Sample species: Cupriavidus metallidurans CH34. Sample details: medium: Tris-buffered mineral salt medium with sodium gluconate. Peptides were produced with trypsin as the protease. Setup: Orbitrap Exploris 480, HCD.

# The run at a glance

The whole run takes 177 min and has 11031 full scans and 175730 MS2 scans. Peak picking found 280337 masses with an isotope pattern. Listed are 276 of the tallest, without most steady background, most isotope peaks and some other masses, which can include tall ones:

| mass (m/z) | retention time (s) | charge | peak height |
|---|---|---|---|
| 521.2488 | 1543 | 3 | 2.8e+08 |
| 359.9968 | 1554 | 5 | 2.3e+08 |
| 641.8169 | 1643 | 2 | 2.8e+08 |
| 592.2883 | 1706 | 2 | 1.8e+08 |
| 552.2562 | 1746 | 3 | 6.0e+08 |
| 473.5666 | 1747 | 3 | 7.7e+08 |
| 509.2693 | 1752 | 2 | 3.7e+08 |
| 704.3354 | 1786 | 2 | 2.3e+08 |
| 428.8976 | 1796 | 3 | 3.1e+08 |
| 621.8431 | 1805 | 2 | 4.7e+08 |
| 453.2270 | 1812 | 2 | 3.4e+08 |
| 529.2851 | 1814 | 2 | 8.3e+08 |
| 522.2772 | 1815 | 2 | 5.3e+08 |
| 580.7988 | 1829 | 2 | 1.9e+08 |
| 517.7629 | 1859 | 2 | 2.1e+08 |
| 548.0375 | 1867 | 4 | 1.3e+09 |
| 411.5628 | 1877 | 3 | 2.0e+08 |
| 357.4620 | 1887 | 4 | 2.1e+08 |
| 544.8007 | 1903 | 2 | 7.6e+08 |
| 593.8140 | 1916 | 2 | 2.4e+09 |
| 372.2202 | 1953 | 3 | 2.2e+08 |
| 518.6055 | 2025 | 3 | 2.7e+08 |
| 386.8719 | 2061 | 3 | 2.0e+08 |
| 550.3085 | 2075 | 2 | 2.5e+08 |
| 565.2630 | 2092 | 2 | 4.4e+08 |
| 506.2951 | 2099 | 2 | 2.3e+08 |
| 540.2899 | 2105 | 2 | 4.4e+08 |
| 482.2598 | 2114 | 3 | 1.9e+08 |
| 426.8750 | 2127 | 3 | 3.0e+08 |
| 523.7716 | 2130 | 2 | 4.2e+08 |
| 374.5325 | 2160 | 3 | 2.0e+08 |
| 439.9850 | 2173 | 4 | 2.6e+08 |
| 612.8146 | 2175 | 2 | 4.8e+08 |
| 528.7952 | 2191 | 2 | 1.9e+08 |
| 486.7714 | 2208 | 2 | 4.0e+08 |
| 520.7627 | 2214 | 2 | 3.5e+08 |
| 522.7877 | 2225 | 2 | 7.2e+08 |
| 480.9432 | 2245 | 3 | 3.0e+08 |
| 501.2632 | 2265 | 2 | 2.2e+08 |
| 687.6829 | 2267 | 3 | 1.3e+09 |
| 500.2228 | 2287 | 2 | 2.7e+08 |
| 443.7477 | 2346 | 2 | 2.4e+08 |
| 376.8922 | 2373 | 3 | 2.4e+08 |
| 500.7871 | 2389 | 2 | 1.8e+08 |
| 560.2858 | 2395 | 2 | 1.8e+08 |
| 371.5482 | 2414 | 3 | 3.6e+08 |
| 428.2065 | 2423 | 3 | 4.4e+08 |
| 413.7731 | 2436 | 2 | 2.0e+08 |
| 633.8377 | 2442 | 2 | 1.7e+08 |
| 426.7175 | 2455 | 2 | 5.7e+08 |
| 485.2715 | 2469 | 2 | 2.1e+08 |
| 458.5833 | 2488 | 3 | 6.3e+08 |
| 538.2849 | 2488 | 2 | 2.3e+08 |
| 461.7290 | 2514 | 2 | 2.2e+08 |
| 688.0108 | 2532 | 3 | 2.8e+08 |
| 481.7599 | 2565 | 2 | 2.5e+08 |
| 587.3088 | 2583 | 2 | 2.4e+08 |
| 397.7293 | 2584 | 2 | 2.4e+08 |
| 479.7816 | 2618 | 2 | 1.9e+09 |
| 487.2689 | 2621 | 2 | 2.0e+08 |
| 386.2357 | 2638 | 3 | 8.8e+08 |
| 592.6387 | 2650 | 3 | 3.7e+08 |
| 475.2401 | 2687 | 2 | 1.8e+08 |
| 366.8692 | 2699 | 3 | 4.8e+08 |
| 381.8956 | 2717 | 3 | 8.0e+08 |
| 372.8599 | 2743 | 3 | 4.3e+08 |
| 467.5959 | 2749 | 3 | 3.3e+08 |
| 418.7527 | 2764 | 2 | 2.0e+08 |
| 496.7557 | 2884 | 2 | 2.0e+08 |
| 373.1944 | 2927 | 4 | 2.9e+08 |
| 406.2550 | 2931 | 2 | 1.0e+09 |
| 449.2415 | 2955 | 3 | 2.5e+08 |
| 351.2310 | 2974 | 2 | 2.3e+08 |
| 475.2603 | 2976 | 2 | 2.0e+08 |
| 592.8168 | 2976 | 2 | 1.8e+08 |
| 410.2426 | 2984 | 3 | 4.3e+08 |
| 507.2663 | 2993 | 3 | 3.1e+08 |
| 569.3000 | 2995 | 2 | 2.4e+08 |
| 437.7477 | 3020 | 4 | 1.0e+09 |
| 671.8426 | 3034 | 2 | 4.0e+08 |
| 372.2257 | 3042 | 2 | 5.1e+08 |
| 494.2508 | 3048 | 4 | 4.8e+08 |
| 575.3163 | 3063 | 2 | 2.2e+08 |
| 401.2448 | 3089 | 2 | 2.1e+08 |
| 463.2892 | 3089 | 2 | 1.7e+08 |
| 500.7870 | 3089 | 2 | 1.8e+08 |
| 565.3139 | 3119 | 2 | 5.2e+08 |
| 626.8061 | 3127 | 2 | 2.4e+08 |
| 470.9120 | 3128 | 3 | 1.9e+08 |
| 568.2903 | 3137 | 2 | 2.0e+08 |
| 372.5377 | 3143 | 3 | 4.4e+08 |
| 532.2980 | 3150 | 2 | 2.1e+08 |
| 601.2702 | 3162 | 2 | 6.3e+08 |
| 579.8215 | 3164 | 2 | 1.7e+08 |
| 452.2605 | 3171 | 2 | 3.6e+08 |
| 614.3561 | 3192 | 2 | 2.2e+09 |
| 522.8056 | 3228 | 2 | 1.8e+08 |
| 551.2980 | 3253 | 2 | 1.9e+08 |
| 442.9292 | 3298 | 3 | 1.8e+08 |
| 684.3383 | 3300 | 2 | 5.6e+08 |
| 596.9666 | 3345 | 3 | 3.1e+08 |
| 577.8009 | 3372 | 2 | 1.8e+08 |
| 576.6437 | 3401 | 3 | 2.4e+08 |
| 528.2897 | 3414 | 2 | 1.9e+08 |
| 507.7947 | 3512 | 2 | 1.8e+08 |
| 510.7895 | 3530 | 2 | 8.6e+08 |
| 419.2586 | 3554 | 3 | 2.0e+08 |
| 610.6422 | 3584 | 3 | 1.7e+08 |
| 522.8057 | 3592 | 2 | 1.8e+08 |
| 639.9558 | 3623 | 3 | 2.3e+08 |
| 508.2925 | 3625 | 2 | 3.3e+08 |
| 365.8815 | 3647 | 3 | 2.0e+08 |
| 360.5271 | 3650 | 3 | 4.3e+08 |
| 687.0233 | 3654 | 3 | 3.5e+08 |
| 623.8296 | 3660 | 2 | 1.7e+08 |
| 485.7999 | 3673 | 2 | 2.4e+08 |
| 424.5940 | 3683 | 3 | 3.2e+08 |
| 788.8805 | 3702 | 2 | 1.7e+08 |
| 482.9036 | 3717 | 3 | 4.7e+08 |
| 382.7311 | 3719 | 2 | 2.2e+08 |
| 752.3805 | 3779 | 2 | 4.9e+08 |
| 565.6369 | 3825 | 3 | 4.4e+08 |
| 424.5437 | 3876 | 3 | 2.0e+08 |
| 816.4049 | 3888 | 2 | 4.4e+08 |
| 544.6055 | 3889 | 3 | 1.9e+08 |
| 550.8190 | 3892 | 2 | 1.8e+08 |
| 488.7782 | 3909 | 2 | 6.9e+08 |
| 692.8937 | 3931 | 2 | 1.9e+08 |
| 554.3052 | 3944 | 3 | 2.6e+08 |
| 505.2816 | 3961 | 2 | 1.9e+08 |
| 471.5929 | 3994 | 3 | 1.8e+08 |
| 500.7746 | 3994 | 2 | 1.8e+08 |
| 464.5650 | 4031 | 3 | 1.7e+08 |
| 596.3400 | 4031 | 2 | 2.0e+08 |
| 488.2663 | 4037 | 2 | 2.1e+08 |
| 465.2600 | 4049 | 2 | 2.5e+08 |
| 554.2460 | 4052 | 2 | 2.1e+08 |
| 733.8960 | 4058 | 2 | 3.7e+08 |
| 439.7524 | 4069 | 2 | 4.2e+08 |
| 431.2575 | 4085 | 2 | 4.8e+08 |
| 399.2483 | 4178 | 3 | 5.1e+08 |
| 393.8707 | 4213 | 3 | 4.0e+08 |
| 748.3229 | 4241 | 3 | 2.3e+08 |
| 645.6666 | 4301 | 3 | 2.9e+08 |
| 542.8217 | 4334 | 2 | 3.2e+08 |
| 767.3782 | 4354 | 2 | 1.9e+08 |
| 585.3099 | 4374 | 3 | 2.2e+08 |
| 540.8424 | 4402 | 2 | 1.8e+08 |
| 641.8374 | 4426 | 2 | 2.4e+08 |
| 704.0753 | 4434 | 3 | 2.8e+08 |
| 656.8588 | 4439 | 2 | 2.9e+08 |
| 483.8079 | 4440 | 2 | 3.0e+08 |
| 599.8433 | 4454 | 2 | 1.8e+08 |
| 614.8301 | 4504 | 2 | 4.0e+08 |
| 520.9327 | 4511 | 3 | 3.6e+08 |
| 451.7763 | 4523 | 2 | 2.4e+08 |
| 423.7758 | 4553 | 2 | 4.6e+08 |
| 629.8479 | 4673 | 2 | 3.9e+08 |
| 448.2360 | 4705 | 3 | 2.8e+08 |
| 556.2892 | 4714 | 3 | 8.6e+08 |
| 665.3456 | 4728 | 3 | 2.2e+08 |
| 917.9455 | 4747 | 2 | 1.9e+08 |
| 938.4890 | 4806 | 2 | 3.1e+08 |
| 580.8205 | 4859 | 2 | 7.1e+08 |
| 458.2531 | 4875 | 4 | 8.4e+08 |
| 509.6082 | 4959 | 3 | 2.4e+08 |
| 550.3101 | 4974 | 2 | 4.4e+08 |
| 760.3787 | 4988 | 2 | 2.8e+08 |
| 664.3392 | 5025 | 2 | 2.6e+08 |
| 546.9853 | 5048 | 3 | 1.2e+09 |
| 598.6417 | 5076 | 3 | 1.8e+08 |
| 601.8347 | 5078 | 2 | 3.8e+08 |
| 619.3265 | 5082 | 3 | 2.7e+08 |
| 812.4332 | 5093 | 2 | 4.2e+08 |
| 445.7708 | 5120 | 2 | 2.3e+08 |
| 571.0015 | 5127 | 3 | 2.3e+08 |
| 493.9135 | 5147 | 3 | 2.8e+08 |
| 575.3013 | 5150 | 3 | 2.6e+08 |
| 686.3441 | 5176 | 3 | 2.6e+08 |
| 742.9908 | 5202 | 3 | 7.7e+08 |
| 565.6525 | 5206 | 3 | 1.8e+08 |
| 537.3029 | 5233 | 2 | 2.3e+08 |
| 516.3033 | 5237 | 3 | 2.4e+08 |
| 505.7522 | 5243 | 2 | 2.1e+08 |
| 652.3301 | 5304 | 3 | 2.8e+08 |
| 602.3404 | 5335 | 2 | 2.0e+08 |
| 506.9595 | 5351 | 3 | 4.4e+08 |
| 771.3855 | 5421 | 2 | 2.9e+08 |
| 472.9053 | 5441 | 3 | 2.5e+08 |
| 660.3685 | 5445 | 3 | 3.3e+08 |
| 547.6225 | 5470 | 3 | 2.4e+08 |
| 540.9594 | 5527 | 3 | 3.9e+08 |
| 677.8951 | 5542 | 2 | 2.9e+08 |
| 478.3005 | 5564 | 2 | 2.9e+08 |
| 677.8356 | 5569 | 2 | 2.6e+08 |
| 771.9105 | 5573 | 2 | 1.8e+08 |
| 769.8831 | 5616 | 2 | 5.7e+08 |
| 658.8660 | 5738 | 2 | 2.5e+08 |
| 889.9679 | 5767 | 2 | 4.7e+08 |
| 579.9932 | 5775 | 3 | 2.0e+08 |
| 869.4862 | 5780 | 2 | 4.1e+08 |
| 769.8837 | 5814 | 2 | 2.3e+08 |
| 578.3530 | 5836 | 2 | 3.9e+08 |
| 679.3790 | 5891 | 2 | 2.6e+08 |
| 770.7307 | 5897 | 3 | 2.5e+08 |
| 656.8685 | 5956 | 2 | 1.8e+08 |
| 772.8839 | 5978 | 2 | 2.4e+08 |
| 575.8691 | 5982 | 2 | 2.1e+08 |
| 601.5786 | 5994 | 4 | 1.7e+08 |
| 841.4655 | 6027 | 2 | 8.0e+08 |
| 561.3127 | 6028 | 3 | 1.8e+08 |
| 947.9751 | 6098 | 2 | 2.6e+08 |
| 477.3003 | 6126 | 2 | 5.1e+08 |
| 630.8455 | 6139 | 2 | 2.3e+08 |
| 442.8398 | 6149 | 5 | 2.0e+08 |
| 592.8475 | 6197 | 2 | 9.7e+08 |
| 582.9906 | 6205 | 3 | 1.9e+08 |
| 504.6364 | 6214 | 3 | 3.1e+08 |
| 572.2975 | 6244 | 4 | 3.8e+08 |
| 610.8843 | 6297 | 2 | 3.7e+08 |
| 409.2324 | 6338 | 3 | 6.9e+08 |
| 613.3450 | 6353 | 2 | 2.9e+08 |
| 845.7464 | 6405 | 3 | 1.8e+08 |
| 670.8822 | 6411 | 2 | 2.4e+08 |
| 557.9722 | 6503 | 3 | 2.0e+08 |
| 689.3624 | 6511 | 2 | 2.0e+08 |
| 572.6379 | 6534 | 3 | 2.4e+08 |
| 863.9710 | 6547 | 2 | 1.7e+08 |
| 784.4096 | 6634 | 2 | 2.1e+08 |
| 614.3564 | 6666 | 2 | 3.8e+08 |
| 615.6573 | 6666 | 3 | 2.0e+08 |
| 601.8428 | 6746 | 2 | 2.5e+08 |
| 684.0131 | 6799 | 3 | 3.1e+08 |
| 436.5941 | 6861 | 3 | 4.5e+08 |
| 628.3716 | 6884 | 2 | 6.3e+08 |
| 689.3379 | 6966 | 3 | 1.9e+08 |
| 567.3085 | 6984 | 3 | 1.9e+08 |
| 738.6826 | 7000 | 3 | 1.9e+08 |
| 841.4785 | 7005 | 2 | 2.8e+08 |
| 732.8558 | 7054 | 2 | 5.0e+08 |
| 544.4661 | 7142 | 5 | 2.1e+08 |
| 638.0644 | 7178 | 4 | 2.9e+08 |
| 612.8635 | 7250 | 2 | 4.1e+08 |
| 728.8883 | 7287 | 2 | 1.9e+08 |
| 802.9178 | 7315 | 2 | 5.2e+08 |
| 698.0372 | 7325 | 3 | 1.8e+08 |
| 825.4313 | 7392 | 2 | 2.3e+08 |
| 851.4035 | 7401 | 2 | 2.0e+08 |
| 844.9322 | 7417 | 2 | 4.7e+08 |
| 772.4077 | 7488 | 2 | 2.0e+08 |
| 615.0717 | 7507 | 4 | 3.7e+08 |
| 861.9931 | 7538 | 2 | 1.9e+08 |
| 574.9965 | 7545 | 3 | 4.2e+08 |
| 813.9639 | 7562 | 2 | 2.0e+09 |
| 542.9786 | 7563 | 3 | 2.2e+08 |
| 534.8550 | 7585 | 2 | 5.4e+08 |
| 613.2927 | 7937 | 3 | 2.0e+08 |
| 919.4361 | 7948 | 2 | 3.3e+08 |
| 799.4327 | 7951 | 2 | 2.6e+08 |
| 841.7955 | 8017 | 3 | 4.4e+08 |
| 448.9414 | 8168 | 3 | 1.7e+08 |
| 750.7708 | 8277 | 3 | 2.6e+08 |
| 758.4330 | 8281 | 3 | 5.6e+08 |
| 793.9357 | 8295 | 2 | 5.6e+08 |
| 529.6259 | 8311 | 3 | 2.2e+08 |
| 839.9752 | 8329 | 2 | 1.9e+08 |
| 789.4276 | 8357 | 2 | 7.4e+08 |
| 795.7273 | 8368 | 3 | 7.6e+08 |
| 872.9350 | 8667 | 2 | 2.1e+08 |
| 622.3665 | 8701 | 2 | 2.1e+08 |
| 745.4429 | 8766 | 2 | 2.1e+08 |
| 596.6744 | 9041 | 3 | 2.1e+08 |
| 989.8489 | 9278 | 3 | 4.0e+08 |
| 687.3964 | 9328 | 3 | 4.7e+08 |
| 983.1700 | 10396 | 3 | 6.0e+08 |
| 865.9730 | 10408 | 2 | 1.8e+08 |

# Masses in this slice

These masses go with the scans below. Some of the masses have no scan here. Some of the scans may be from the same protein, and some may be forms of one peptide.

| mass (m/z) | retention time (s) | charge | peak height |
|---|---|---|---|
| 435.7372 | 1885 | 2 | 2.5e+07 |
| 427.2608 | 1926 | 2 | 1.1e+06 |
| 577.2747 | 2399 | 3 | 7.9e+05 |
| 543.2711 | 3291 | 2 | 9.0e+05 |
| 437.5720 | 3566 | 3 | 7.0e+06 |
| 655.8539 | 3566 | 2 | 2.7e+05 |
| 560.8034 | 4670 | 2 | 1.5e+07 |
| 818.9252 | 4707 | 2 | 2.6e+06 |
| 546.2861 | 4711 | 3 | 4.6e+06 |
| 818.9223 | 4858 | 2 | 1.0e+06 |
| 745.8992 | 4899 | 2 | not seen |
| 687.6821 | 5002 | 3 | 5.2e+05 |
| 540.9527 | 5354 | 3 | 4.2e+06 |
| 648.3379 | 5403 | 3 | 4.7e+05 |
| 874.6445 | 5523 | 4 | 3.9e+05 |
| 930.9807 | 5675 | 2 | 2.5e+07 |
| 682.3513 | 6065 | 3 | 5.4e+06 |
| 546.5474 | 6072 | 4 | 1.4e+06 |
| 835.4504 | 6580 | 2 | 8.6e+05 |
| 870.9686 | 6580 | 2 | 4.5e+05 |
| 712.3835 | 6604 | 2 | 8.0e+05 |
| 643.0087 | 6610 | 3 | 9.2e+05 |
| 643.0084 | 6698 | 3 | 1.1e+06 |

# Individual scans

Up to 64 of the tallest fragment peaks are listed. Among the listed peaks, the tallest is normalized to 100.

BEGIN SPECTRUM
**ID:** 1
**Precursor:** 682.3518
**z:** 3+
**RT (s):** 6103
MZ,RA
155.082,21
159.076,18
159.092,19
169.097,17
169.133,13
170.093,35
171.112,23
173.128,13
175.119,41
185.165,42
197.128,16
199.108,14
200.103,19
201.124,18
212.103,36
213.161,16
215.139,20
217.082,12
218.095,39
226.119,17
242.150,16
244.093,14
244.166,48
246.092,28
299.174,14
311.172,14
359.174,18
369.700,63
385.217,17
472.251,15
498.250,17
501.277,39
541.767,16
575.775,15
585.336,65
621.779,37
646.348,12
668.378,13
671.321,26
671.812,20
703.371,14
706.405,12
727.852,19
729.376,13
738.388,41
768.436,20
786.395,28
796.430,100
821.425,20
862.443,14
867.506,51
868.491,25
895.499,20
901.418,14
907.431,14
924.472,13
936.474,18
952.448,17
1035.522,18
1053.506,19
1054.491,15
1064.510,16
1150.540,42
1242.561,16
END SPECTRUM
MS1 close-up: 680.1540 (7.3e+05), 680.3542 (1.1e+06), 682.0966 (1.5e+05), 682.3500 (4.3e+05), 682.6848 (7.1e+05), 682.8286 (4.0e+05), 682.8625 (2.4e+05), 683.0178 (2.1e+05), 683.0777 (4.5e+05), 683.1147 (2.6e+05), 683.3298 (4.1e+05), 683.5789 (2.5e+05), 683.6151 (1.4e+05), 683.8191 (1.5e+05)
Best hit: RIDSLPNVPTMDELGYPK (prob. 90%)
Ions assigned: 244.166 is y2; 311.172 is internal PNV; 385.217 is b3; 472.251 is b4; 575.775 is y10^2+; 585.336 is b5; 768.436 is a7; 796.430 is b7; 867.506 is a8; 895.499 is b8; 952.448 is y8; 1053.506 is y9; 1150.540 is y10

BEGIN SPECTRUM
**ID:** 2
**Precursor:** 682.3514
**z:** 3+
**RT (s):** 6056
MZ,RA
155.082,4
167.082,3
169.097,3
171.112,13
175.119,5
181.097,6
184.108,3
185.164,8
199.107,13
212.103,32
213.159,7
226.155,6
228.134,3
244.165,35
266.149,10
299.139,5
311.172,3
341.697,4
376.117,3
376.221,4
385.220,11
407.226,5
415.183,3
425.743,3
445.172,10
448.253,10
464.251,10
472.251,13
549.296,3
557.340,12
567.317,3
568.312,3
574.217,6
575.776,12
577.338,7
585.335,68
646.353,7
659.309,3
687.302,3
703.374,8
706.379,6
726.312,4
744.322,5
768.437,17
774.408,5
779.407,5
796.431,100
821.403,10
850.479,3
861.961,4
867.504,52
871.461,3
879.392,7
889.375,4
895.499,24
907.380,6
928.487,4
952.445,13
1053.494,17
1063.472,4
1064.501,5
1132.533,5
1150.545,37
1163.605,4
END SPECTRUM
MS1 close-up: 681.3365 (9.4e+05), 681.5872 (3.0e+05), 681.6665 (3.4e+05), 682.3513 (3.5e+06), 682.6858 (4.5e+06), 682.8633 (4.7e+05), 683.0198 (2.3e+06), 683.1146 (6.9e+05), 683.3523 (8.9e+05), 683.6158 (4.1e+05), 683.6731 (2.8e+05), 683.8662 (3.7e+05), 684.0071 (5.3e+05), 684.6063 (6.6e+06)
Same precursor as scan 1. The peaks in common include that scan's b5, b7, b8, y2, y8, y9, y10 and y10^2+.
Best hit: RIDSLPNVPTMDELGYPK (prob. 99%)
Ions assigned: 171.112 is internal LG; 181.097 is internal PT-18; 184.108 is b3-18^2+; 199.107 is internal PT; 212.103 is internal PN; 226.155 is y2-18; 244.165 is y2; 311.172 is internal PNV; 341.697 is b6^2+; 376.117 is internal MDE; 385.220 is b3; 407.226 is y3; 415.183 is internal DELG; 445.172 is internal PTMD; 448.253 is b8^2+; 464.251 is y4; 472.251 is b4; 557.340 is a5; 568.312 is b5-17; 574.217 is internal PTMDE; 575.776 is y10^2+; 577.338 is y5; 585.335 is b5; 687.302 is internal PTMDEL; 706.379 is y6; 768.437 is a7; 779.407 is b7-17; 796.431 is b7; 821.403 is y7; 867.504 is a8; 895.499 is b8; 952.445 is y8; 1053.494 is y9; 1132.533 is y10-18; 1150.545 is y10

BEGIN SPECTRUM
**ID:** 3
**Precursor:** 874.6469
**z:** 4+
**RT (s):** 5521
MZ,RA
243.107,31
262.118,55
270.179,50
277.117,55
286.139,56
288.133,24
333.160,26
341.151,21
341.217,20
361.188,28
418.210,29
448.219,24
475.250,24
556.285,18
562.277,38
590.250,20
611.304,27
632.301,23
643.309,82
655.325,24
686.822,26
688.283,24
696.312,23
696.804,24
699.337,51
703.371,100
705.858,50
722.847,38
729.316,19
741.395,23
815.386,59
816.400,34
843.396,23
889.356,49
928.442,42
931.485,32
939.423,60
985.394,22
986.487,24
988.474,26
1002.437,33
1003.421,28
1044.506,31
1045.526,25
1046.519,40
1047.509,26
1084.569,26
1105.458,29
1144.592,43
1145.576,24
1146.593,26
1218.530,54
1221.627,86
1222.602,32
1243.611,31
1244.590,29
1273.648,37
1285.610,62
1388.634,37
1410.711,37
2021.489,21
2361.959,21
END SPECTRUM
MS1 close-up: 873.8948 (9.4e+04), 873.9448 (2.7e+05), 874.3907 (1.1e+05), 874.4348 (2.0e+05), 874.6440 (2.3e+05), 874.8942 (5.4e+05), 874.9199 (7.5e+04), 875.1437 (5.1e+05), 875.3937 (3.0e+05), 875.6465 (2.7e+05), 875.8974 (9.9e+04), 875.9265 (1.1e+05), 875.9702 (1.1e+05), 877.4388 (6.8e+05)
Best hit: GAGQQM[+15.9949]NDALGGQFEVMSTNASPM[+15.9949]LTQHMQAGR (prob. 90%)
Ions assigned: 243.107 is internal GGQ; 562.277 is y5; 643.309 is y11^2+; 686.822 is y12^2+; 699.337 is y6; 889.356 is b9; 928.442 is y8; 985.394 is b10-17; 988.474 is y18^2+; 1002.437 is b10; 1285.610 is y11; 1388.634 is y26-17^2+

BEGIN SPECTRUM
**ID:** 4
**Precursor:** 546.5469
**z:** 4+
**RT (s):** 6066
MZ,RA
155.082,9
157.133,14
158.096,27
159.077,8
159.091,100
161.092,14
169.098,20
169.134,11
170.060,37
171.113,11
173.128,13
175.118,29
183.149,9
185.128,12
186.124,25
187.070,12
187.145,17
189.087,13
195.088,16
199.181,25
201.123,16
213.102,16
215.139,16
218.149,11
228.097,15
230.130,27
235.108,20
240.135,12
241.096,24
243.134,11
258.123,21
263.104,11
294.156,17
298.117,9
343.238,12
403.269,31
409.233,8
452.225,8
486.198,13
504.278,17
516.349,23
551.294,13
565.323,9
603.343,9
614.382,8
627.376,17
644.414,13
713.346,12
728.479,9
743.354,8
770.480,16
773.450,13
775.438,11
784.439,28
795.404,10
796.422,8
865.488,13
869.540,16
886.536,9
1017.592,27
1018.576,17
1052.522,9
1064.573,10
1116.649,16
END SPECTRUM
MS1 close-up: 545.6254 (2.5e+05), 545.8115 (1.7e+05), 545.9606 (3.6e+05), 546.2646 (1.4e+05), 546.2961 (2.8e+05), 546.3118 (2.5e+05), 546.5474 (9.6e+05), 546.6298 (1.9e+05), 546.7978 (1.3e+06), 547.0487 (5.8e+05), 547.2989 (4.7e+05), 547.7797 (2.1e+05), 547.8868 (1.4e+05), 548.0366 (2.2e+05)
Best hit: WATSGLGTVGHVMLEQIK[+57.0215]AK (prob. 90%)
Ions assigned: 159.091 is immonium W; 201.123 is y2-17; 218.149 is y2; 230.130 is a2; 258.123 is b2; 294.156 is internal VGH; 403.269 is y3; 504.278 is y13^3+; 516.349 is y4; 627.376 is y5-17; 644.414 is y5; 773.450 is y6; 775.438 is y14-18^2+; 784.439 is y14^2+; 886.536 is y7; 1017.592 is y8; 1116.649 is y9

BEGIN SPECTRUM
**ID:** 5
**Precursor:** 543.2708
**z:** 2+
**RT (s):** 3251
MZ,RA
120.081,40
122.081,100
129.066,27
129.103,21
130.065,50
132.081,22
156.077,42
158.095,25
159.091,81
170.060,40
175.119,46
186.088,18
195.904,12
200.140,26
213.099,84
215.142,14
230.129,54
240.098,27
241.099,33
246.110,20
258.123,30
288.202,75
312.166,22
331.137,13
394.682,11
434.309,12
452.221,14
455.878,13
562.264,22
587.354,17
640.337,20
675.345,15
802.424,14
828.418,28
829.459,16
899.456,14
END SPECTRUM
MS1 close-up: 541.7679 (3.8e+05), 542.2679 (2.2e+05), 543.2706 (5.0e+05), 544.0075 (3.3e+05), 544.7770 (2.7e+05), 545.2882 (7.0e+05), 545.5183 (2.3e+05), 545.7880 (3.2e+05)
Best hit: WATSGLGTVGH (prob. 99%)
Ions assigned: 156.077 is y1; 159.091 is immonium W; 213.099 is y2; 230.129 is a2; 246.110 is internal TSG; 258.123 is b2; 312.166 is y3; 452.221 is y5-18; 640.337 is y7; 828.418 is y9; 899.456 is y10

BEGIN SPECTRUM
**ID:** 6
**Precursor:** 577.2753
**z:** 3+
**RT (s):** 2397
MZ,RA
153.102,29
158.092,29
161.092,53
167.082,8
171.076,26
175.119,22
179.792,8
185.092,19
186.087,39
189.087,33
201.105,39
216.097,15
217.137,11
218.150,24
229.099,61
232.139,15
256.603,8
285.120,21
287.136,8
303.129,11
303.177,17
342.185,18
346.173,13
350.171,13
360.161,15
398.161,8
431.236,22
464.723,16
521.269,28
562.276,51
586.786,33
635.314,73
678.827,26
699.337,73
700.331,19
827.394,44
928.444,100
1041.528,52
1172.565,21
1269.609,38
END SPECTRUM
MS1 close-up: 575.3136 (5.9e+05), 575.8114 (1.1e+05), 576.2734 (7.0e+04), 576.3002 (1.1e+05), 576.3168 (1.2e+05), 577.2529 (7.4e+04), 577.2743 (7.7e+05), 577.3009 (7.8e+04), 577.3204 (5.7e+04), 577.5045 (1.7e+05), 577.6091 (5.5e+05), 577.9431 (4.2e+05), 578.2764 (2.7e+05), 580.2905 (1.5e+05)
Compared with scan 3, this peptide measures about 1765.75 Da lighter. Recurring here: that scan's y5, y6 and y8.
Best hit: STNASPMLTQHMQAGR (prob. 99%)
Ions assigned: 158.092 is y1-17; 161.092 is a2; 167.082 is internal SP-18; 171.076 is b2-18; 175.119 is y1; 185.092 is internal SP; 186.087 is internal NA; 189.087 is b2; 201.105 is internal PM-28; 216.097 is internal TN; 229.099 is internal PM; 232.139 is y2; 285.120 is b3-18; 287.136 is internal TNA; 303.129 is b3; 303.177 is y3; 342.185 is internal PML; 350.171 is y6^2+; 431.236 is y4; 464.723 is y8^2+; 521.269 is y9^2+; 562.276 is y5; 586.786 is y10^2+; 635.314 is y11^2+; 678.827 is y12^2+; 699.337 is y6; 827.394 is y7; 928.444 is y8; 1041.528 is y9; 1172.565 is y10; 1269.609 is y11

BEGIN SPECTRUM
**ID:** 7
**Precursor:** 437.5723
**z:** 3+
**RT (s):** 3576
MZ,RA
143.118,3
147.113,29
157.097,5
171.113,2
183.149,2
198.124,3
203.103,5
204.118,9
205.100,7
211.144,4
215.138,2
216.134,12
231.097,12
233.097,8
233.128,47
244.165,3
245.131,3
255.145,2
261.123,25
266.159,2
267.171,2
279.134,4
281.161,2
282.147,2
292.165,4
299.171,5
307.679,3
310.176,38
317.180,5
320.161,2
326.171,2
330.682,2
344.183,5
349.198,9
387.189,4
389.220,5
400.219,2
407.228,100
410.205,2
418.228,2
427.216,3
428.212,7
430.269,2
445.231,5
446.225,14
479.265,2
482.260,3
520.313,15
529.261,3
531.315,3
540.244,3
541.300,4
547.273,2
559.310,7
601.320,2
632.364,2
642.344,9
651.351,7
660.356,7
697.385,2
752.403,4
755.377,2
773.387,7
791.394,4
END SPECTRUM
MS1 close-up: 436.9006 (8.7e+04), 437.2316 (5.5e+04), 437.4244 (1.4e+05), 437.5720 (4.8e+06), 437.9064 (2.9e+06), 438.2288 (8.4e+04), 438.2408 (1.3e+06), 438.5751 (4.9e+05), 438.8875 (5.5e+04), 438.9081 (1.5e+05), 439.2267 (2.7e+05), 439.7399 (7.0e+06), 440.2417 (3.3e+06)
Best hit: SKTELTMIPYK (prob. 99%)
Ions assigned: 147.113 is y1; 183.149 is internal IP-28; 198.124 is b2-18; 203.103 is internal TE-28; 204.118 is y3^2+; 205.100 is internal TM-28; 211.144 is internal IP; 215.138 is internal LT; 216.134 is b2; 231.097 is internal TE; 233.097 is internal TM; 233.128 is internal PY-28; 245.131 is internal MI; 261.123 is internal PY; 292.165 is y2-18; 299.171 is b3-18; 310.176 is y2; 317.180 is b3; 326.171 is internal TEL-18; 330.682 is b6^2+; 344.183 is internal TEL; 389.220 is y3-18; 407.228 is y3; 418.228 is a4; 428.212 is b4-18; 445.231 is internal TELT; 446.225 is b4; 520.313 is y4; 531.315 is a5; 541.300 is b5-18; 559.310 is b5; 632.364 is a6; 642.344 is b6-18; 651.351 is y5; 660.356 is b6; 752.403 is y6; 773.387 is b7-18; 791.394 is b7

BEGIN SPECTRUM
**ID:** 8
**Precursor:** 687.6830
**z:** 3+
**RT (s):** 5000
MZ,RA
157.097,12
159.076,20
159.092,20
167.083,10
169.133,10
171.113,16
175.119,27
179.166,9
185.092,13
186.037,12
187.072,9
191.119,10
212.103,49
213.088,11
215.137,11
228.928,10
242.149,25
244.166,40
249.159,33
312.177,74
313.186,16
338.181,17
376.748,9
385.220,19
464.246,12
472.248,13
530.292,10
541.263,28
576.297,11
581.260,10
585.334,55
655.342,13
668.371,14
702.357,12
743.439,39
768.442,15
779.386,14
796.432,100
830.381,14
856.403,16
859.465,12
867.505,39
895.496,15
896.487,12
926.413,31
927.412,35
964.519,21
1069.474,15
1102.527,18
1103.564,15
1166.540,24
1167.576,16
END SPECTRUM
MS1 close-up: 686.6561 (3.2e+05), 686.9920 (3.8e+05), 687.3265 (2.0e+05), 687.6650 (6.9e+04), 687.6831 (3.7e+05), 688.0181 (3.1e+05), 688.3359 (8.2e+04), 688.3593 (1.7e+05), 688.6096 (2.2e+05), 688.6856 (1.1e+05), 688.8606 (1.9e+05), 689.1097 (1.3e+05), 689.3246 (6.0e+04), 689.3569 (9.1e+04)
Compared with scan 1, the neutral mass is about 15.99 Da heavier. Recurring here: that scan's b3, b4, b5, b7, b8 and y2. Moved by the same mass: that scan's y10 to 1166.540.
Best hit: RIDSLPNVPTM[+15.9949]DELGYPK (prob. 90%)
Ions assigned: 244.166 is y2; 385.220 is b3; 464.246 is y4; 472.248 is b4; 585.334 is b5; 796.432 is b7; 867.505 is a8; 895.496 is b8; 1069.474 is y9; 1166.540 is y10

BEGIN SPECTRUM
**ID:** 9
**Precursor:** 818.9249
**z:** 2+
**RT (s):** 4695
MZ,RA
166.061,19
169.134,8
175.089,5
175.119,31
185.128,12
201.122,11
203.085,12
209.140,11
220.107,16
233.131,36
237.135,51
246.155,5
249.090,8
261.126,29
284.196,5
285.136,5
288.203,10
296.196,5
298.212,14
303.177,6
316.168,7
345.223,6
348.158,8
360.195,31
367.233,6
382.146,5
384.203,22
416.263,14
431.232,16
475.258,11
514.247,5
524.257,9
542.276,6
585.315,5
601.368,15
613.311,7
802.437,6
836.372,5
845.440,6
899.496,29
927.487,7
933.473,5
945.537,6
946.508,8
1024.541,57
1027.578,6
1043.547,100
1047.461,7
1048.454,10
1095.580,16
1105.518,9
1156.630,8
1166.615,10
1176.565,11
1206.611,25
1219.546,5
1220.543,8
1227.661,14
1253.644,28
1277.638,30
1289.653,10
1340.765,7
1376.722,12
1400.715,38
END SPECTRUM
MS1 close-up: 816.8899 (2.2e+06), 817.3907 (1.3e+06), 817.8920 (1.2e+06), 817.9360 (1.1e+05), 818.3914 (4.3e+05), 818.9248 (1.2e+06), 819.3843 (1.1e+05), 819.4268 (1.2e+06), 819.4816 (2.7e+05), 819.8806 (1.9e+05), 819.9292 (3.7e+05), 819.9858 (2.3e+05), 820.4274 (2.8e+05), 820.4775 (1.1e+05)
Best hit: M[+15.9949]IVAYPTGGISDAVAR (prob. 98%)
Ions assigned: 175.119 is y1; 233.131 is a2; 246.155 is y2; 261.126 is b2; 284.196 is internal IVA; 296.196 is b3-64; 345.223 is y3; 360.195 is b3; 367.233 is b4-64; 416.263 is y4; 431.232 is b4; 845.440 is y9; 946.508 is y10; 1043.547 is y11; 1206.611 is y12; 1277.638 is y13; 1376.722 is y14
Likely also present: VHFSAAPGGPDLAELR (2+, m/z 818.93): 237.135 is b2; 288.203 is y2; 384.203 is b3; 542.276 is b5; 601.368 is y5; 613.311 is b6; 927.487 is y9; 1024.541 is y10; 1095.580 is y11; 1166.615 is y12; 1253.644 is y13; 1400.715 is y14

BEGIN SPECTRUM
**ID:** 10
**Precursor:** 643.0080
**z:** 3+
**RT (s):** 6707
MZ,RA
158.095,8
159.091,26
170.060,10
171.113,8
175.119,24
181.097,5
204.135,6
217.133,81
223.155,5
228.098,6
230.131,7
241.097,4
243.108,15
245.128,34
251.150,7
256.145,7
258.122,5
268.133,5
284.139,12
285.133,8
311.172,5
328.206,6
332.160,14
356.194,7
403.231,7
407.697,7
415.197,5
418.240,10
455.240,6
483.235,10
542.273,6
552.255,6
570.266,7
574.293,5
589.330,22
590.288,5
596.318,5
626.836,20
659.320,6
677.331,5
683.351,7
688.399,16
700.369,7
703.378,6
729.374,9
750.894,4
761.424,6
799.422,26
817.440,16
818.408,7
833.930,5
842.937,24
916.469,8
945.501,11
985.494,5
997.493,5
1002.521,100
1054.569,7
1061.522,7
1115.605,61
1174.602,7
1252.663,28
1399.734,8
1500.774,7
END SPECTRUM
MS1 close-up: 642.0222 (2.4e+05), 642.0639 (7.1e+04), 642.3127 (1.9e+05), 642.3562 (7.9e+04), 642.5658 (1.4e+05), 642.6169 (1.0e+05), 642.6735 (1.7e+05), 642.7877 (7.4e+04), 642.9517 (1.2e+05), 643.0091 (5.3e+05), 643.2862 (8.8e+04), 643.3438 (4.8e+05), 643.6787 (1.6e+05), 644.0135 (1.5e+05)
Best hit: WATSGLGTVGHVMLEQIK (prob. 60%) or other (prob. 40%)
Ions assigned: 159.091 is immonium W; 230.131 is a2; 258.122 is b2; 761.424 is y6; 1054.569 is y9

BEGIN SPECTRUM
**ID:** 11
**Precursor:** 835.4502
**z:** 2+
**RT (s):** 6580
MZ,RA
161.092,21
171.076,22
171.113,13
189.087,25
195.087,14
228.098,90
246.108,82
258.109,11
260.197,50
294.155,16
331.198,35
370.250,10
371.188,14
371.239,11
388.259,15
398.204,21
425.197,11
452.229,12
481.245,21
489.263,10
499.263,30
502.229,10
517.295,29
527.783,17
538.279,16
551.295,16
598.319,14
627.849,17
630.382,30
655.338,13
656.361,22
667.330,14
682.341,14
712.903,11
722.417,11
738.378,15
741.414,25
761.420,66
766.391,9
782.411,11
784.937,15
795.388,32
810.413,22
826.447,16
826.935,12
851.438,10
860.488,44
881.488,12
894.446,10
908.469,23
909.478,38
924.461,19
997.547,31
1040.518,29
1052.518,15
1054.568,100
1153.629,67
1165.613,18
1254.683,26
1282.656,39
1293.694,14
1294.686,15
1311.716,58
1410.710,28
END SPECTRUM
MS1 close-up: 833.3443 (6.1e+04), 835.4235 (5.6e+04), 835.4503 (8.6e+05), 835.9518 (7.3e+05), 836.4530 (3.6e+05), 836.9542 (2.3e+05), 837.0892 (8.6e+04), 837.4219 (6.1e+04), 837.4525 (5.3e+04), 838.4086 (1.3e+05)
Best hit: TSGLGTVGHVMLEQIK (prob. 99%)
Ions assigned: 161.092 is a2; 171.076 is b2-18; 171.113 is internal GL; 189.087 is b2; 195.087 is internal GH; 228.098 is b3-18; 246.108 is b3; 258.109 is internal EQ; 260.197 is y2; 294.155 is internal VGH; 388.259 is y3; 398.204 is b5-18; 425.197 is internal GHVM; 502.229 is internal MLEQ; 517.295 is y4; 527.783 is y9^2+; 598.319 is b7-18; 627.849 is y11^2+; 630.382 is y5; 655.338 is b8-18; 656.361 is y12^2+; 712.903 is y13^2+; 741.414 is y14^2+; 761.420 is y6; 782.411 is a9; 784.937 is y15^2+; 810.413 is b9; 826.447 is p-18^2+; 826.935 is p-17^2+; 860.488 is y7; 881.488 is a10; 909.478 is b10; 997.547 is y8; 1040.518 is b11; 1054.568 is y9; 1153.629 is y10; 1254.683 is y11; 1282.656 is b13; 1293.694 is y12-18; 1294.686 is y12-17; 1311.716 is y12; 1410.710 is b14

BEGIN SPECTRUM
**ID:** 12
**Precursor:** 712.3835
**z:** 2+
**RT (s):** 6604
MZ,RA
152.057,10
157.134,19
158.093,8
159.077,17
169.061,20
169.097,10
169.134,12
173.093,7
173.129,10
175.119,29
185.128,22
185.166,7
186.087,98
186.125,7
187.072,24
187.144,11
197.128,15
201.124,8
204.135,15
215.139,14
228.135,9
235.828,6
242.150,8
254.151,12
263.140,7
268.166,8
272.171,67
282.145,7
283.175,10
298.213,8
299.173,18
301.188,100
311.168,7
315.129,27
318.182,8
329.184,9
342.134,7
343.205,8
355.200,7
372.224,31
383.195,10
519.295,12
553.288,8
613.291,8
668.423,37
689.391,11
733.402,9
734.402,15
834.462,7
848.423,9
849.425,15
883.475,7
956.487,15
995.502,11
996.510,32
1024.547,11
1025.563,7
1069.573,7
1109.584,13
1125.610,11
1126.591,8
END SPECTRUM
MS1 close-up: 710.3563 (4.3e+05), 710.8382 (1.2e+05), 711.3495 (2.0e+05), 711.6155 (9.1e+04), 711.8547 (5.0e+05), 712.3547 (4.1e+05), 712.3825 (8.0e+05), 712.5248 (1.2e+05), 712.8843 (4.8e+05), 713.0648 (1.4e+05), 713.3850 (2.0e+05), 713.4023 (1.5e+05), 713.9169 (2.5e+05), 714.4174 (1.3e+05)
Best hit: ANLTSTFGIFAPGK (prob. 99%)
Ions assigned: 158.093 is a2; 169.061 is b2-17; 186.087 is b2; 186.125 is y2-18; 204.135 is y2; 282.145 is b3-17; 283.175 is y3-18; 299.173 is b3; 301.188 is y3; 318.182 is internal FGI; 329.184 is internal NLT; 355.200 is y4-17; 372.224 is y4; 383.195 is b4-17; 519.295 is y5; 689.391 is y7; 1024.547 is y10; 1125.610 is y11

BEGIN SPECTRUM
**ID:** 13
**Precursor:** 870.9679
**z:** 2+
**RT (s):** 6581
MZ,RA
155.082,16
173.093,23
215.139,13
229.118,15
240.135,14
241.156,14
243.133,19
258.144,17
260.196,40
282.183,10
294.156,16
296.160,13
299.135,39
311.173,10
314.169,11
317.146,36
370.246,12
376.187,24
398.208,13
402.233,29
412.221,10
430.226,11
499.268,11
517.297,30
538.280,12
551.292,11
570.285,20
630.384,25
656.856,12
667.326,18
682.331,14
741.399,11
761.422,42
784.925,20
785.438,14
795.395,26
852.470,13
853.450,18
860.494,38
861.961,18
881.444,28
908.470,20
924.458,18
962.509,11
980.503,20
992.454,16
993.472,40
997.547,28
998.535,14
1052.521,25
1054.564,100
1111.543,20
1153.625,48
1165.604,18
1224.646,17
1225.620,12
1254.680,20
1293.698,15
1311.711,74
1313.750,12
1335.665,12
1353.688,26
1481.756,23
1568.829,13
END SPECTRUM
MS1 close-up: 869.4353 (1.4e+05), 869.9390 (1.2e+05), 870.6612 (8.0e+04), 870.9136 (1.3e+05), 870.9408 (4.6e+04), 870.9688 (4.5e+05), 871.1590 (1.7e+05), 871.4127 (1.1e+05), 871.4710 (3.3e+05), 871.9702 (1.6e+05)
Compared with scan 11, the neutral mass is about 71.04 Da heavier. The two peak together, so the shorter may have broken off the longer in the ion source. Recurring here: scan 11's y7, y8, y9, y10, y11, y12, y14^2+ and y15^2+. Moved by the same mass: that scan's b3 to 317.146 (b4 here), b9 to 881.444 (b10 here), b10 to 980.503 (b11 here), b11 to 1111.543 (b12 here), b13 to 1353.688 (b14 here).
Best hit: ATSGLGTVGHVMLEQIK (prob. 99%)
Ions assigned: 155.082 is b2-18; 173.093 is b2; 215.139 is internal LE-28; 240.135 is internal SGL-18; 243.133 is internal LE; 258.144 is internal SGL; 260.196 is y2; 294.156 is internal VGH; 299.135 is b4-18; 317.146 is b4; 370.246 is y3-18; 402.233 is a5; 412.221 is b5-18; 430.226 is b5; 517.297 is y4; 570.285 is b7-18; 630.384 is y5; 741.399 is y14^2+; 761.422 is y6; 784.925 is y15^2+; 853.450 is a10; 860.494 is y7; 861.961 is p-18^2+; 881.444 is b10; 962.509 is b11-18; 980.503 is b11; 997.547 is y8; 1054.564 is y9; 1111.543 is b12; 1153.625 is y10; 1224.646 is b13; 1254.680 is y11; 1293.698 is y12-18; 1311.711 is y12; 1335.665 is b14-18; 1353.688 is b14; 1481.756 is b15; 1568.829 is y15

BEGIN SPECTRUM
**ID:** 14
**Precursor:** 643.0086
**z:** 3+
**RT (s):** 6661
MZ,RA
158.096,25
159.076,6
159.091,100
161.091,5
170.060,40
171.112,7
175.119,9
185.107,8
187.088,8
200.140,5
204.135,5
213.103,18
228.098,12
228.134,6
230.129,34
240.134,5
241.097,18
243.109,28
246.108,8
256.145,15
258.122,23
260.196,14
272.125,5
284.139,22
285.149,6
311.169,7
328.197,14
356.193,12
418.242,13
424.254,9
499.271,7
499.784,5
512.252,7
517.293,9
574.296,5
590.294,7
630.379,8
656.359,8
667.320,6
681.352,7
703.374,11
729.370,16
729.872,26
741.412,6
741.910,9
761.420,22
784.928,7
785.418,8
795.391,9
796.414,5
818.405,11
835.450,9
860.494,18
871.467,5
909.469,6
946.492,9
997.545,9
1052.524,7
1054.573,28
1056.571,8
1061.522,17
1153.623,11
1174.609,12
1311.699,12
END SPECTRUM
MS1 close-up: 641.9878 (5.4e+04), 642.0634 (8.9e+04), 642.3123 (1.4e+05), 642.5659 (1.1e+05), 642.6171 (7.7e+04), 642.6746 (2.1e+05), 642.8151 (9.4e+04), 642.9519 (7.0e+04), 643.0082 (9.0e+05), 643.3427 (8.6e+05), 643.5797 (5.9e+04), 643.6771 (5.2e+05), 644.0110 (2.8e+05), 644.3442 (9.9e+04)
Relative to scan 13, this peptide measures about 186.08 Da heavier. The peaks in common include that scan's y6, y7, y8, y9, y10, y12, y14^2+ and y15^2+.
Best hit: WATSGLGTVGHVMLEQIK (prob. 99%)
Ions assigned: 159.091 is immonium W; 228.098 is internal TSG-18; 228.134 is internal GLG; 230.129 is a2; 246.108 is internal TSG; 258.122 is b2; 260.196 is y2; 499.271 is y8^2+; 517.293 is y4; 630.379 is y5; 656.359 is y12^2+; 741.412 is y14^2+; 741.910 is y14^2+ iso1; 761.420 is y6; 784.928 is y15^2+; 835.450 is y16^2+; 860.494 is y7; 997.545 is y8; 1054.573 is y9; 1153.623 is y10; 1311.699 is y12

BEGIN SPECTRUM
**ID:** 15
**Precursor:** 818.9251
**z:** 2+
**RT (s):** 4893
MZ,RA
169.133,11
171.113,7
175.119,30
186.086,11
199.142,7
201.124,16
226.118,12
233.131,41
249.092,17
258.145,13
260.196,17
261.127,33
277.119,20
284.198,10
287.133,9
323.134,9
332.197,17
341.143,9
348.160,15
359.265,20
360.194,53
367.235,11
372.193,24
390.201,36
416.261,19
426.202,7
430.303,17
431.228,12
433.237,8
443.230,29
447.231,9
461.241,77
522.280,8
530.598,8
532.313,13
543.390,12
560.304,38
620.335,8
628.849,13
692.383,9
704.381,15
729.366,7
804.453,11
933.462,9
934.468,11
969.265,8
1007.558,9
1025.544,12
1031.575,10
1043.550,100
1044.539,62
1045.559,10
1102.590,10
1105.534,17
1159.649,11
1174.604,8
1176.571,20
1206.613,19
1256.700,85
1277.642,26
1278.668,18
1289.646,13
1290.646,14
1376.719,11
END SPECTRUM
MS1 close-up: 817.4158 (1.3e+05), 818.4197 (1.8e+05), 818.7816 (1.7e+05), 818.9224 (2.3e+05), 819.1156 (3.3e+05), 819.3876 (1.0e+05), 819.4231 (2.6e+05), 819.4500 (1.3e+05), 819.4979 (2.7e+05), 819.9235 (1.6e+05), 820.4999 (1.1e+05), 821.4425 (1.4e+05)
Same precursor as scan 9, but 3 min later. The peaks in common include that scan's b3, b4, y1, y4, y11, y12, y13 and y14.
Best hit: M[+15.9949]IVAYPTGGISDAVAR (prob. 90%)
Ions assigned: 175.119 is y1; 233.131 is a2; 261.127 is b2; 284.198 is internal IVA; 332.197 is a3; 360.194 is b3; 367.235 is b4-64; 416.261 is y4; 431.228 is b4; 522.280 is y11^2+; 1025.544 is y11-18; 1043.550 is y11; 1206.613 is y12; 1277.642 is y13; 1376.719 is y14
Likely also present: SGLGQTVVVDNKPGAGGLIASSTVAR (3+, m/z 818.78): 258.145 is b3; 620.335 is y6; 804.453 is y8; 1159.649 is y13; 1256.700 is y14

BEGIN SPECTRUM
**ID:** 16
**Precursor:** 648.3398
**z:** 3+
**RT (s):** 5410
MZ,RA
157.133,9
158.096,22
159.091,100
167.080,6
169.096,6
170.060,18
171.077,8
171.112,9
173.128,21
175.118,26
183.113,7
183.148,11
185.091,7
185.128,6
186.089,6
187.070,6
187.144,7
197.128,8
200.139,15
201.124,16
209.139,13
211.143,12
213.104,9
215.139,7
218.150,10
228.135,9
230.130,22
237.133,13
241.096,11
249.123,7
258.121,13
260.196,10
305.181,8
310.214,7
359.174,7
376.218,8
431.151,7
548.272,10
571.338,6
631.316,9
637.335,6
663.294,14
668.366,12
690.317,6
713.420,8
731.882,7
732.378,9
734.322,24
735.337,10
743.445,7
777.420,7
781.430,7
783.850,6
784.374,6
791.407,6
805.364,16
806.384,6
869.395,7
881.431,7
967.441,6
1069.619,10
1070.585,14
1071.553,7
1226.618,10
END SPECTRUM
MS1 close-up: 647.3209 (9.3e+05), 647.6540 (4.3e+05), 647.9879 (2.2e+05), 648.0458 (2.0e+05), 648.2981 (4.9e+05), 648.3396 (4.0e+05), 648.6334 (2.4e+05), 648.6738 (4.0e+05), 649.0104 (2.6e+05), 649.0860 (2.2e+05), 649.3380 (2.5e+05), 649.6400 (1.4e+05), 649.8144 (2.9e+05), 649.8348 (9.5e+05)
Against scan 14, the neutral mass is about 15.99 Da heavier. Shared peaks include that scan's b2 and y2. Moved by the same mass: that scan's y6 to 777.420, y9 to 1070.585.
Best hit: WATSGLGTVGHVM[+15.9949]LEQIK (prob. 90%)
Ions assigned: 159.091 is immonium W; 228.135 is internal GLG; 230.130 is a2; 258.121 is b2; 260.196 is y2; 359.174 is b3; 713.420 is y6-64; 777.420 is y6; 1070.585 is y9

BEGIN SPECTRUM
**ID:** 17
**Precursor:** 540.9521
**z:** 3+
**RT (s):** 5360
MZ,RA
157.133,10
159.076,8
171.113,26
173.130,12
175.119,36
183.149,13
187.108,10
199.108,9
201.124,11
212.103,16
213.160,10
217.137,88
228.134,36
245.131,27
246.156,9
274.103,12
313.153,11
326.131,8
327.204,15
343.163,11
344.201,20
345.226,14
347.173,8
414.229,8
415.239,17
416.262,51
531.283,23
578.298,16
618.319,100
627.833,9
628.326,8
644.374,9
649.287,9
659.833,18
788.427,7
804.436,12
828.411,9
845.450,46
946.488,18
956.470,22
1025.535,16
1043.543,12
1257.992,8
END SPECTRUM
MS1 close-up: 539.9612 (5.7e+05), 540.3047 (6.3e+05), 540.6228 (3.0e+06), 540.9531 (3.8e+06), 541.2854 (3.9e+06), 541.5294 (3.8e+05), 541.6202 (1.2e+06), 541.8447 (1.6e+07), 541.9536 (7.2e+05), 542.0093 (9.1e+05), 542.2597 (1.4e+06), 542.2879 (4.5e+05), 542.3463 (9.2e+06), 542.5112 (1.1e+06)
Against scan 9, the neutral mass is about 16.00 Da lighter. The peaks in common include that scan's y1, y2, y3, y4, y9, y10 and y11. Moved by the same mass: scan 9's b2 to 245.131, b3 to 344.201, b4 to 415.239.
Best hit: MIVAYPTGGISDAVAR (prob. 99%)
Ions assigned: 159.076 is internal TG; 171.113 is internal VA; 173.130 is internal IS-28; 175.119 is y1; 199.108 is internal PT; 201.124 is internal IS; 213.160 is internal IV; 217.137 is a2; 228.134 is internal GGI; 245.131 is b2; 246.156 is y2; 274.103 is internal SDA; 313.153 is internal PTGG; 344.201 is b3; 345.226 is y3; 414.229 is y9-18^2+; 415.239 is b4; 416.262 is y4; 531.283 is y5; 578.298 is b5; 618.319 is y6; 788.427 is y8; 828.411 is y9-17; 845.450 is y9; 946.488 is y10; 1025.535 is y11-18; 1043.543 is y11

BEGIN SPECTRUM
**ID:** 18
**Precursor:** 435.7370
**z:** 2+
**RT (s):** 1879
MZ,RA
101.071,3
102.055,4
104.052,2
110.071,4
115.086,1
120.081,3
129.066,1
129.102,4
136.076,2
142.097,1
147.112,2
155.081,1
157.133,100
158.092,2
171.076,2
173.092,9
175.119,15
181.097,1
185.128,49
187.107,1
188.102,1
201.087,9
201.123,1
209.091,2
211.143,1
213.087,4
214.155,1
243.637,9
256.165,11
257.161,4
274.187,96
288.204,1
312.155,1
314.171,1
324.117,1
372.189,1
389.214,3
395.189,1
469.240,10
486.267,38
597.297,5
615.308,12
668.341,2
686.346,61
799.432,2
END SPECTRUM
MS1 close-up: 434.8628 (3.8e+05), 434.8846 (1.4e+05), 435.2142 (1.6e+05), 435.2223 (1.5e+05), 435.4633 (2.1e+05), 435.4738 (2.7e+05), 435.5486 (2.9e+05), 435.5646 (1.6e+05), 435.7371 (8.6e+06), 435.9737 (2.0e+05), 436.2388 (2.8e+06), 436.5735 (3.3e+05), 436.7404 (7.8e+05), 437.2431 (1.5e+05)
Best hit: ALAEPDVR (prob. 99%)
Ions assigned: 102.055 is immonium E; 157.133 is a2; 158.092 is y1-17; 173.092 is internal AE-28; 175.119 is y1; 185.128 is b2; 201.087 is internal AE; 213.087 is internal PD; 243.637 is y4^2+; 256.165 is b3; 257.161 is y2-17; 274.187 is y2; 312.155 is internal PDV; 314.171 is internal LAE; 372.189 is y3-17; 389.214 is y3; 469.240 is y4-17; 486.267 is y4; 615.308 is y5; 668.341 is y6-18; 686.346 is y6; 799.432 is y7

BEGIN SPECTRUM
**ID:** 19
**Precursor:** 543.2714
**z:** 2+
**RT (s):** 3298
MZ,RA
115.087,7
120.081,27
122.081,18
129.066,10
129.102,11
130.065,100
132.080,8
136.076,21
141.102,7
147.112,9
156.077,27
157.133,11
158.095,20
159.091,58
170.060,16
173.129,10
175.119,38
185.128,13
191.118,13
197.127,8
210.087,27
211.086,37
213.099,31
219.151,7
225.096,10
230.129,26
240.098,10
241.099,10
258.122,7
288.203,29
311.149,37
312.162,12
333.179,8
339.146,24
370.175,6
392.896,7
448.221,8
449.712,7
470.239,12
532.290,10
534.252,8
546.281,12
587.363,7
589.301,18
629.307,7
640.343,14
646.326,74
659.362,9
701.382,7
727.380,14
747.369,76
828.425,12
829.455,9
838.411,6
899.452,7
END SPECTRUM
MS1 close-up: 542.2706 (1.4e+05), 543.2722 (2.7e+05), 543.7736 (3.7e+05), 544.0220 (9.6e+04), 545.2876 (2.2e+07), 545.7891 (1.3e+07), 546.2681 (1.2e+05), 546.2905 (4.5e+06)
The same precursor as scan 5. Shared peaks include that scan's b2, y1, y2, y3, y7, y9 and y10.
Best hit: WATSGLGTVGH (prob. 99%)
Ions assigned: 156.077 is y1; 159.091 is immonium W; 213.099 is y2; 230.129 is a2; 258.122 is b2; 312.162 is y3; 470.239 is y5; 640.343 is y7; 727.380 is y8; 828.425 is y9; 899.452 is y10

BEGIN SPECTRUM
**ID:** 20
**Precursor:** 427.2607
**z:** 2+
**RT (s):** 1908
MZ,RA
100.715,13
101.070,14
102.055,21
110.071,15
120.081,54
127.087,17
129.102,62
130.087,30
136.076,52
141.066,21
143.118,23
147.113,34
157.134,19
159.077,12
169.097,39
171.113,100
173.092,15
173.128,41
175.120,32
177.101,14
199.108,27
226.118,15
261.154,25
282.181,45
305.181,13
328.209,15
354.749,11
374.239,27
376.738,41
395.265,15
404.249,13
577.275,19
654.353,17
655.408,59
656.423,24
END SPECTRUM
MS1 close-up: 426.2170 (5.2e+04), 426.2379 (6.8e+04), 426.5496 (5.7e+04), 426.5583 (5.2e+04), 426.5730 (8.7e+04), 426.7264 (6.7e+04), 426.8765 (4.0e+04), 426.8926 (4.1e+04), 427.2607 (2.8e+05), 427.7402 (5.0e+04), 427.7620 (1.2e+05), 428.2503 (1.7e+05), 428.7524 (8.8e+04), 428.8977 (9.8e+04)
Best hit: TPPAIINK (prob. 99%)
Ions assigned: 129.102 is y1-18; 130.087 is y1-17; 147.113 is y1; 171.113 is a2; 199.108 is b2; 261.154 is y2; 282.181 is internal PAI; 328.209 is y6^2+; 374.239 is y3; 376.738 is y7^2+; 395.265 is internal PAII; 655.408 is y6

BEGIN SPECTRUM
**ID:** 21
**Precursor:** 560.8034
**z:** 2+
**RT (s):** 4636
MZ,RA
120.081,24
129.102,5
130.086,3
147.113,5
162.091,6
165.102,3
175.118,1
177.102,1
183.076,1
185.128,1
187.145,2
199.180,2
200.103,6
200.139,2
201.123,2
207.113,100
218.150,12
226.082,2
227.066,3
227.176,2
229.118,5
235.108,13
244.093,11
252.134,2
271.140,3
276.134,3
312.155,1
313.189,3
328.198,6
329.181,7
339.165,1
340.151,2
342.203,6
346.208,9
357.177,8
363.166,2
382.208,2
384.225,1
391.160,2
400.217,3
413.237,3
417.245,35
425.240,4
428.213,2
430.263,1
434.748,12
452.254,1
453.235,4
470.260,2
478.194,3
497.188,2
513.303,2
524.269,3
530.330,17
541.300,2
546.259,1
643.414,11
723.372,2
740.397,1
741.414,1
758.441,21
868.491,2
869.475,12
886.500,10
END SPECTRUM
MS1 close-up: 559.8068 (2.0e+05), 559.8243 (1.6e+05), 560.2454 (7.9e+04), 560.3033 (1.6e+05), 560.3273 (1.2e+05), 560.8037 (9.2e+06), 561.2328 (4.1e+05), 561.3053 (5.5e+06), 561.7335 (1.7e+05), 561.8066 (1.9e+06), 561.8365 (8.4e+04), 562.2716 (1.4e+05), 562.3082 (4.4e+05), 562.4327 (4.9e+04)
Best hit: SFQDLIAQAK (prob. 99%)
Ions assigned: 120.081 is immonium F; 129.102 is y1-18; 130.086 is y1-17; 147.113 is y1; 185.128 is internal IA; 199.180 is internal LI-28; 200.103 is internal AQ; 200.139 is y2-18; 201.123 is y2-17; 207.113 is a2; 218.150 is y2; 227.176 is internal LI; 229.118 is internal DL; 235.108 is b2; 244.093 is internal QD; 271.140 is internal AQA; 276.134 is internal FQ; 313.189 is internal IAQ; 328.198 is y3-18; 329.181 is y3-17; 342.203 is internal DLI; 346.208 is y3; 357.177 is internal QDL; 363.166 is b3; 384.225 is internal IAQA; 391.160 is internal FQD; 400.217 is y4-17; 413.237 is internal DLIA; 417.245 is y4; 434.748 is y8-18^2+; 470.260 is internal QDLI; 478.194 is b4; 513.303 is y5-17; 530.330 is y5; 643.414 is y6; 741.414 is y7-17; 758.441 is y7; 868.491 is y8-18; 869.475 is y8-17; 886.500 is y8

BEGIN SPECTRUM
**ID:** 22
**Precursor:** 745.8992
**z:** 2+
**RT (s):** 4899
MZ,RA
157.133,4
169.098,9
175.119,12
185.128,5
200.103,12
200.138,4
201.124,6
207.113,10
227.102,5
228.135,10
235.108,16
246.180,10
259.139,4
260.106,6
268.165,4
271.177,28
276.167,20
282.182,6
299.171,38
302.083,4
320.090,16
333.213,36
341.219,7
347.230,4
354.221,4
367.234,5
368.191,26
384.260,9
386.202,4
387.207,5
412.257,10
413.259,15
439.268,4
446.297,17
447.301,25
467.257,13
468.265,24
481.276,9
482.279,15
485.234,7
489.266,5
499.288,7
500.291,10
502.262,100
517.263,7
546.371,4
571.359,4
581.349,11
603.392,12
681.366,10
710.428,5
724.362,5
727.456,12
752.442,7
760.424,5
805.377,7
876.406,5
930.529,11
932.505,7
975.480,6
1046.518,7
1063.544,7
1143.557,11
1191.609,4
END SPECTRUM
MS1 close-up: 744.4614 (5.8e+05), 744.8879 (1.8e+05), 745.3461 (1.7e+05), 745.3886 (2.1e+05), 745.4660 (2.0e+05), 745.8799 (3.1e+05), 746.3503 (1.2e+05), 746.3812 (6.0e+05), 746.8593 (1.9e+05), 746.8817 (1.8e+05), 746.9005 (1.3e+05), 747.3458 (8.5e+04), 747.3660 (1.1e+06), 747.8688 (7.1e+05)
Best hit: LSVQMGTSVVVENK (prob. 80%) or other (prob. 20%)
Ions assigned: 201.124 is b2; 282.182 is b3-18; 489.266 is y4; 932.505 is y9; 1046.518 is y10-17; 1063.544 is y10; 1191.609 is y11

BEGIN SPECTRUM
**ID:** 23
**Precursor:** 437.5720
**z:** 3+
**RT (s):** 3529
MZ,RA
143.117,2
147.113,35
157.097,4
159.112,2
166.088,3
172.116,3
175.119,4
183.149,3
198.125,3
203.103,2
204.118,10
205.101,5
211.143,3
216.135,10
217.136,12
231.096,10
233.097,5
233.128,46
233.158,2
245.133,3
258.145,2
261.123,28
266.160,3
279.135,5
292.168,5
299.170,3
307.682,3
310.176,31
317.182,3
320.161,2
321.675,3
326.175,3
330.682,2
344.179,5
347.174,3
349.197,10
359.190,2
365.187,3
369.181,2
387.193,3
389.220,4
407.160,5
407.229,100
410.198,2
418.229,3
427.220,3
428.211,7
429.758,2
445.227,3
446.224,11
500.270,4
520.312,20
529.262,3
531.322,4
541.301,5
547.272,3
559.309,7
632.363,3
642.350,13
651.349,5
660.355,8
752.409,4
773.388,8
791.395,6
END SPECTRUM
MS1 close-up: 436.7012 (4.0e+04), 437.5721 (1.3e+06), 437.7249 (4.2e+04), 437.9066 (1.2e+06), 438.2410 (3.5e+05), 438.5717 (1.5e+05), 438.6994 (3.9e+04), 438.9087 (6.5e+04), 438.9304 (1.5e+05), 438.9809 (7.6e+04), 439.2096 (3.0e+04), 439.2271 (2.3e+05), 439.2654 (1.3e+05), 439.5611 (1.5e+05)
Same precursor as scan 7. The peaks in common include that scan's b6^2+, b7, y1, y2, y3, y3^2+, y4 and y5.
Best hit: SKTELTMIPYK (prob. 99%)
Ions assigned: 147.113 is y1; 183.149 is internal IP-28; 198.125 is b2-18; 203.103 is internal TE-28; 204.118 is y3^2+; 205.101 is internal TM-28; 211.143 is internal IP; 216.135 is b2; 217.136 is internal MI-28; 231.096 is internal TE; 233.097 is internal TM; 233.128 is internal PY-28; 245.133 is internal MI; 261.123 is internal PY; 292.168 is y2-18; 299.170 is b3-18; 310.176 is y2; 317.182 is b3; 321.675 is b6-18^2+; 330.682 is b6^2+; 344.179 is internal TEL; 359.190 is internal KTE; 387.193 is b7-18^2+; 389.220 is y3-18; 407.229 is y3; 418.229 is a4; 428.211 is b4-18; 445.227 is internal TELT; 446.224 is b4; 520.312 is y4; 541.301 is b5-18; 559.309 is b5; 632.363 is a6; 642.350 is b6-18; 651.349 is y5; 660.355 is b6; 773.388 is b7-18; 791.395 is b7

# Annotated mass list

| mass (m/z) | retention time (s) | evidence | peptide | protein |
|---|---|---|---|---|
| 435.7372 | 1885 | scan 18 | ALAEPDVR | bug |
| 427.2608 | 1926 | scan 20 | TPPAIINK | bug |
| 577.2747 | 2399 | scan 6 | STNASPMLTQHMQAGR | bug |
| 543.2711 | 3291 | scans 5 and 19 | WATSGLGTVGH | bug |
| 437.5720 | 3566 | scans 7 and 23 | SKTELTMIPYK | bug |
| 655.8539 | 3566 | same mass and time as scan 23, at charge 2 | SKTELTMIPYK | bug |
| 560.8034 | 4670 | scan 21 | SFQDLIAQAK | bug |
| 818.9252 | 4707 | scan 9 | M[+15.9949]IVAYPTGGISDAVAR | bug |
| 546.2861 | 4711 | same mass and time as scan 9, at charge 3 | M[+15.9949]IVAYPTGGISDAVAR | bug |
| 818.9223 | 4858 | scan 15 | M[+15.9949]IVAYPTGGISDAVAR | bug |
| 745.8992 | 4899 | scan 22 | LSVQMGTSVVVENK (uncertain) | bug, if the peptide is right |
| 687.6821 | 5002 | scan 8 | RIDSLPNVPTM[+15.9949]DELGYPK | bug |
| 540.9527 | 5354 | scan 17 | MIVAYPTGGISDAVAR | bug |
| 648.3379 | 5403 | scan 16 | WATSGLGTVGHVM[+15.9949]LEQIK | bug |
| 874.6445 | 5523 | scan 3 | GAGQQM[+15.9949]NDALGGQFEVMSTNASPM[+15.9949]LTQHMQAGR | bug |
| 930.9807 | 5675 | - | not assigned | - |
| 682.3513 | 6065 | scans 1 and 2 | RIDSLPNVPTMDELGYPK | bug |
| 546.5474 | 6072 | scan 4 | WATSGLGTVGHVMLEQIK[+57.0215]AK | bug |
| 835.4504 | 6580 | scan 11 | TSGLGTVGHVMLEQIK | bug |
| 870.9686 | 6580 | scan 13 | ATSGLGTVGHVMLEQIK | bug |
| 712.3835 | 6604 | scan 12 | ANLTSTFGIFAPGK | bug |
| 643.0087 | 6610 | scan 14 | WATSGLGTVGHVMLEQIK | bug |
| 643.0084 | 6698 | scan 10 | WATSGLGTVGHVMLEQIK (uncertain) | bug, if the peptide is right |

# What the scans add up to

- Scans 1, 2, 3, 4, 5, 6, 7, 8, 9, 11, 12, 13, 14, 15, 16, 17, 18, 19, 20, 21 and 23: 14 peptides of Extra-cytoplasmic Solute Receptor (bug, Q1LSG4). These scans cover residues 73-88, 177-186, 194-257, 268-307 and 315-322 of its 363 residues. Scans 10 and 22 may belong here too.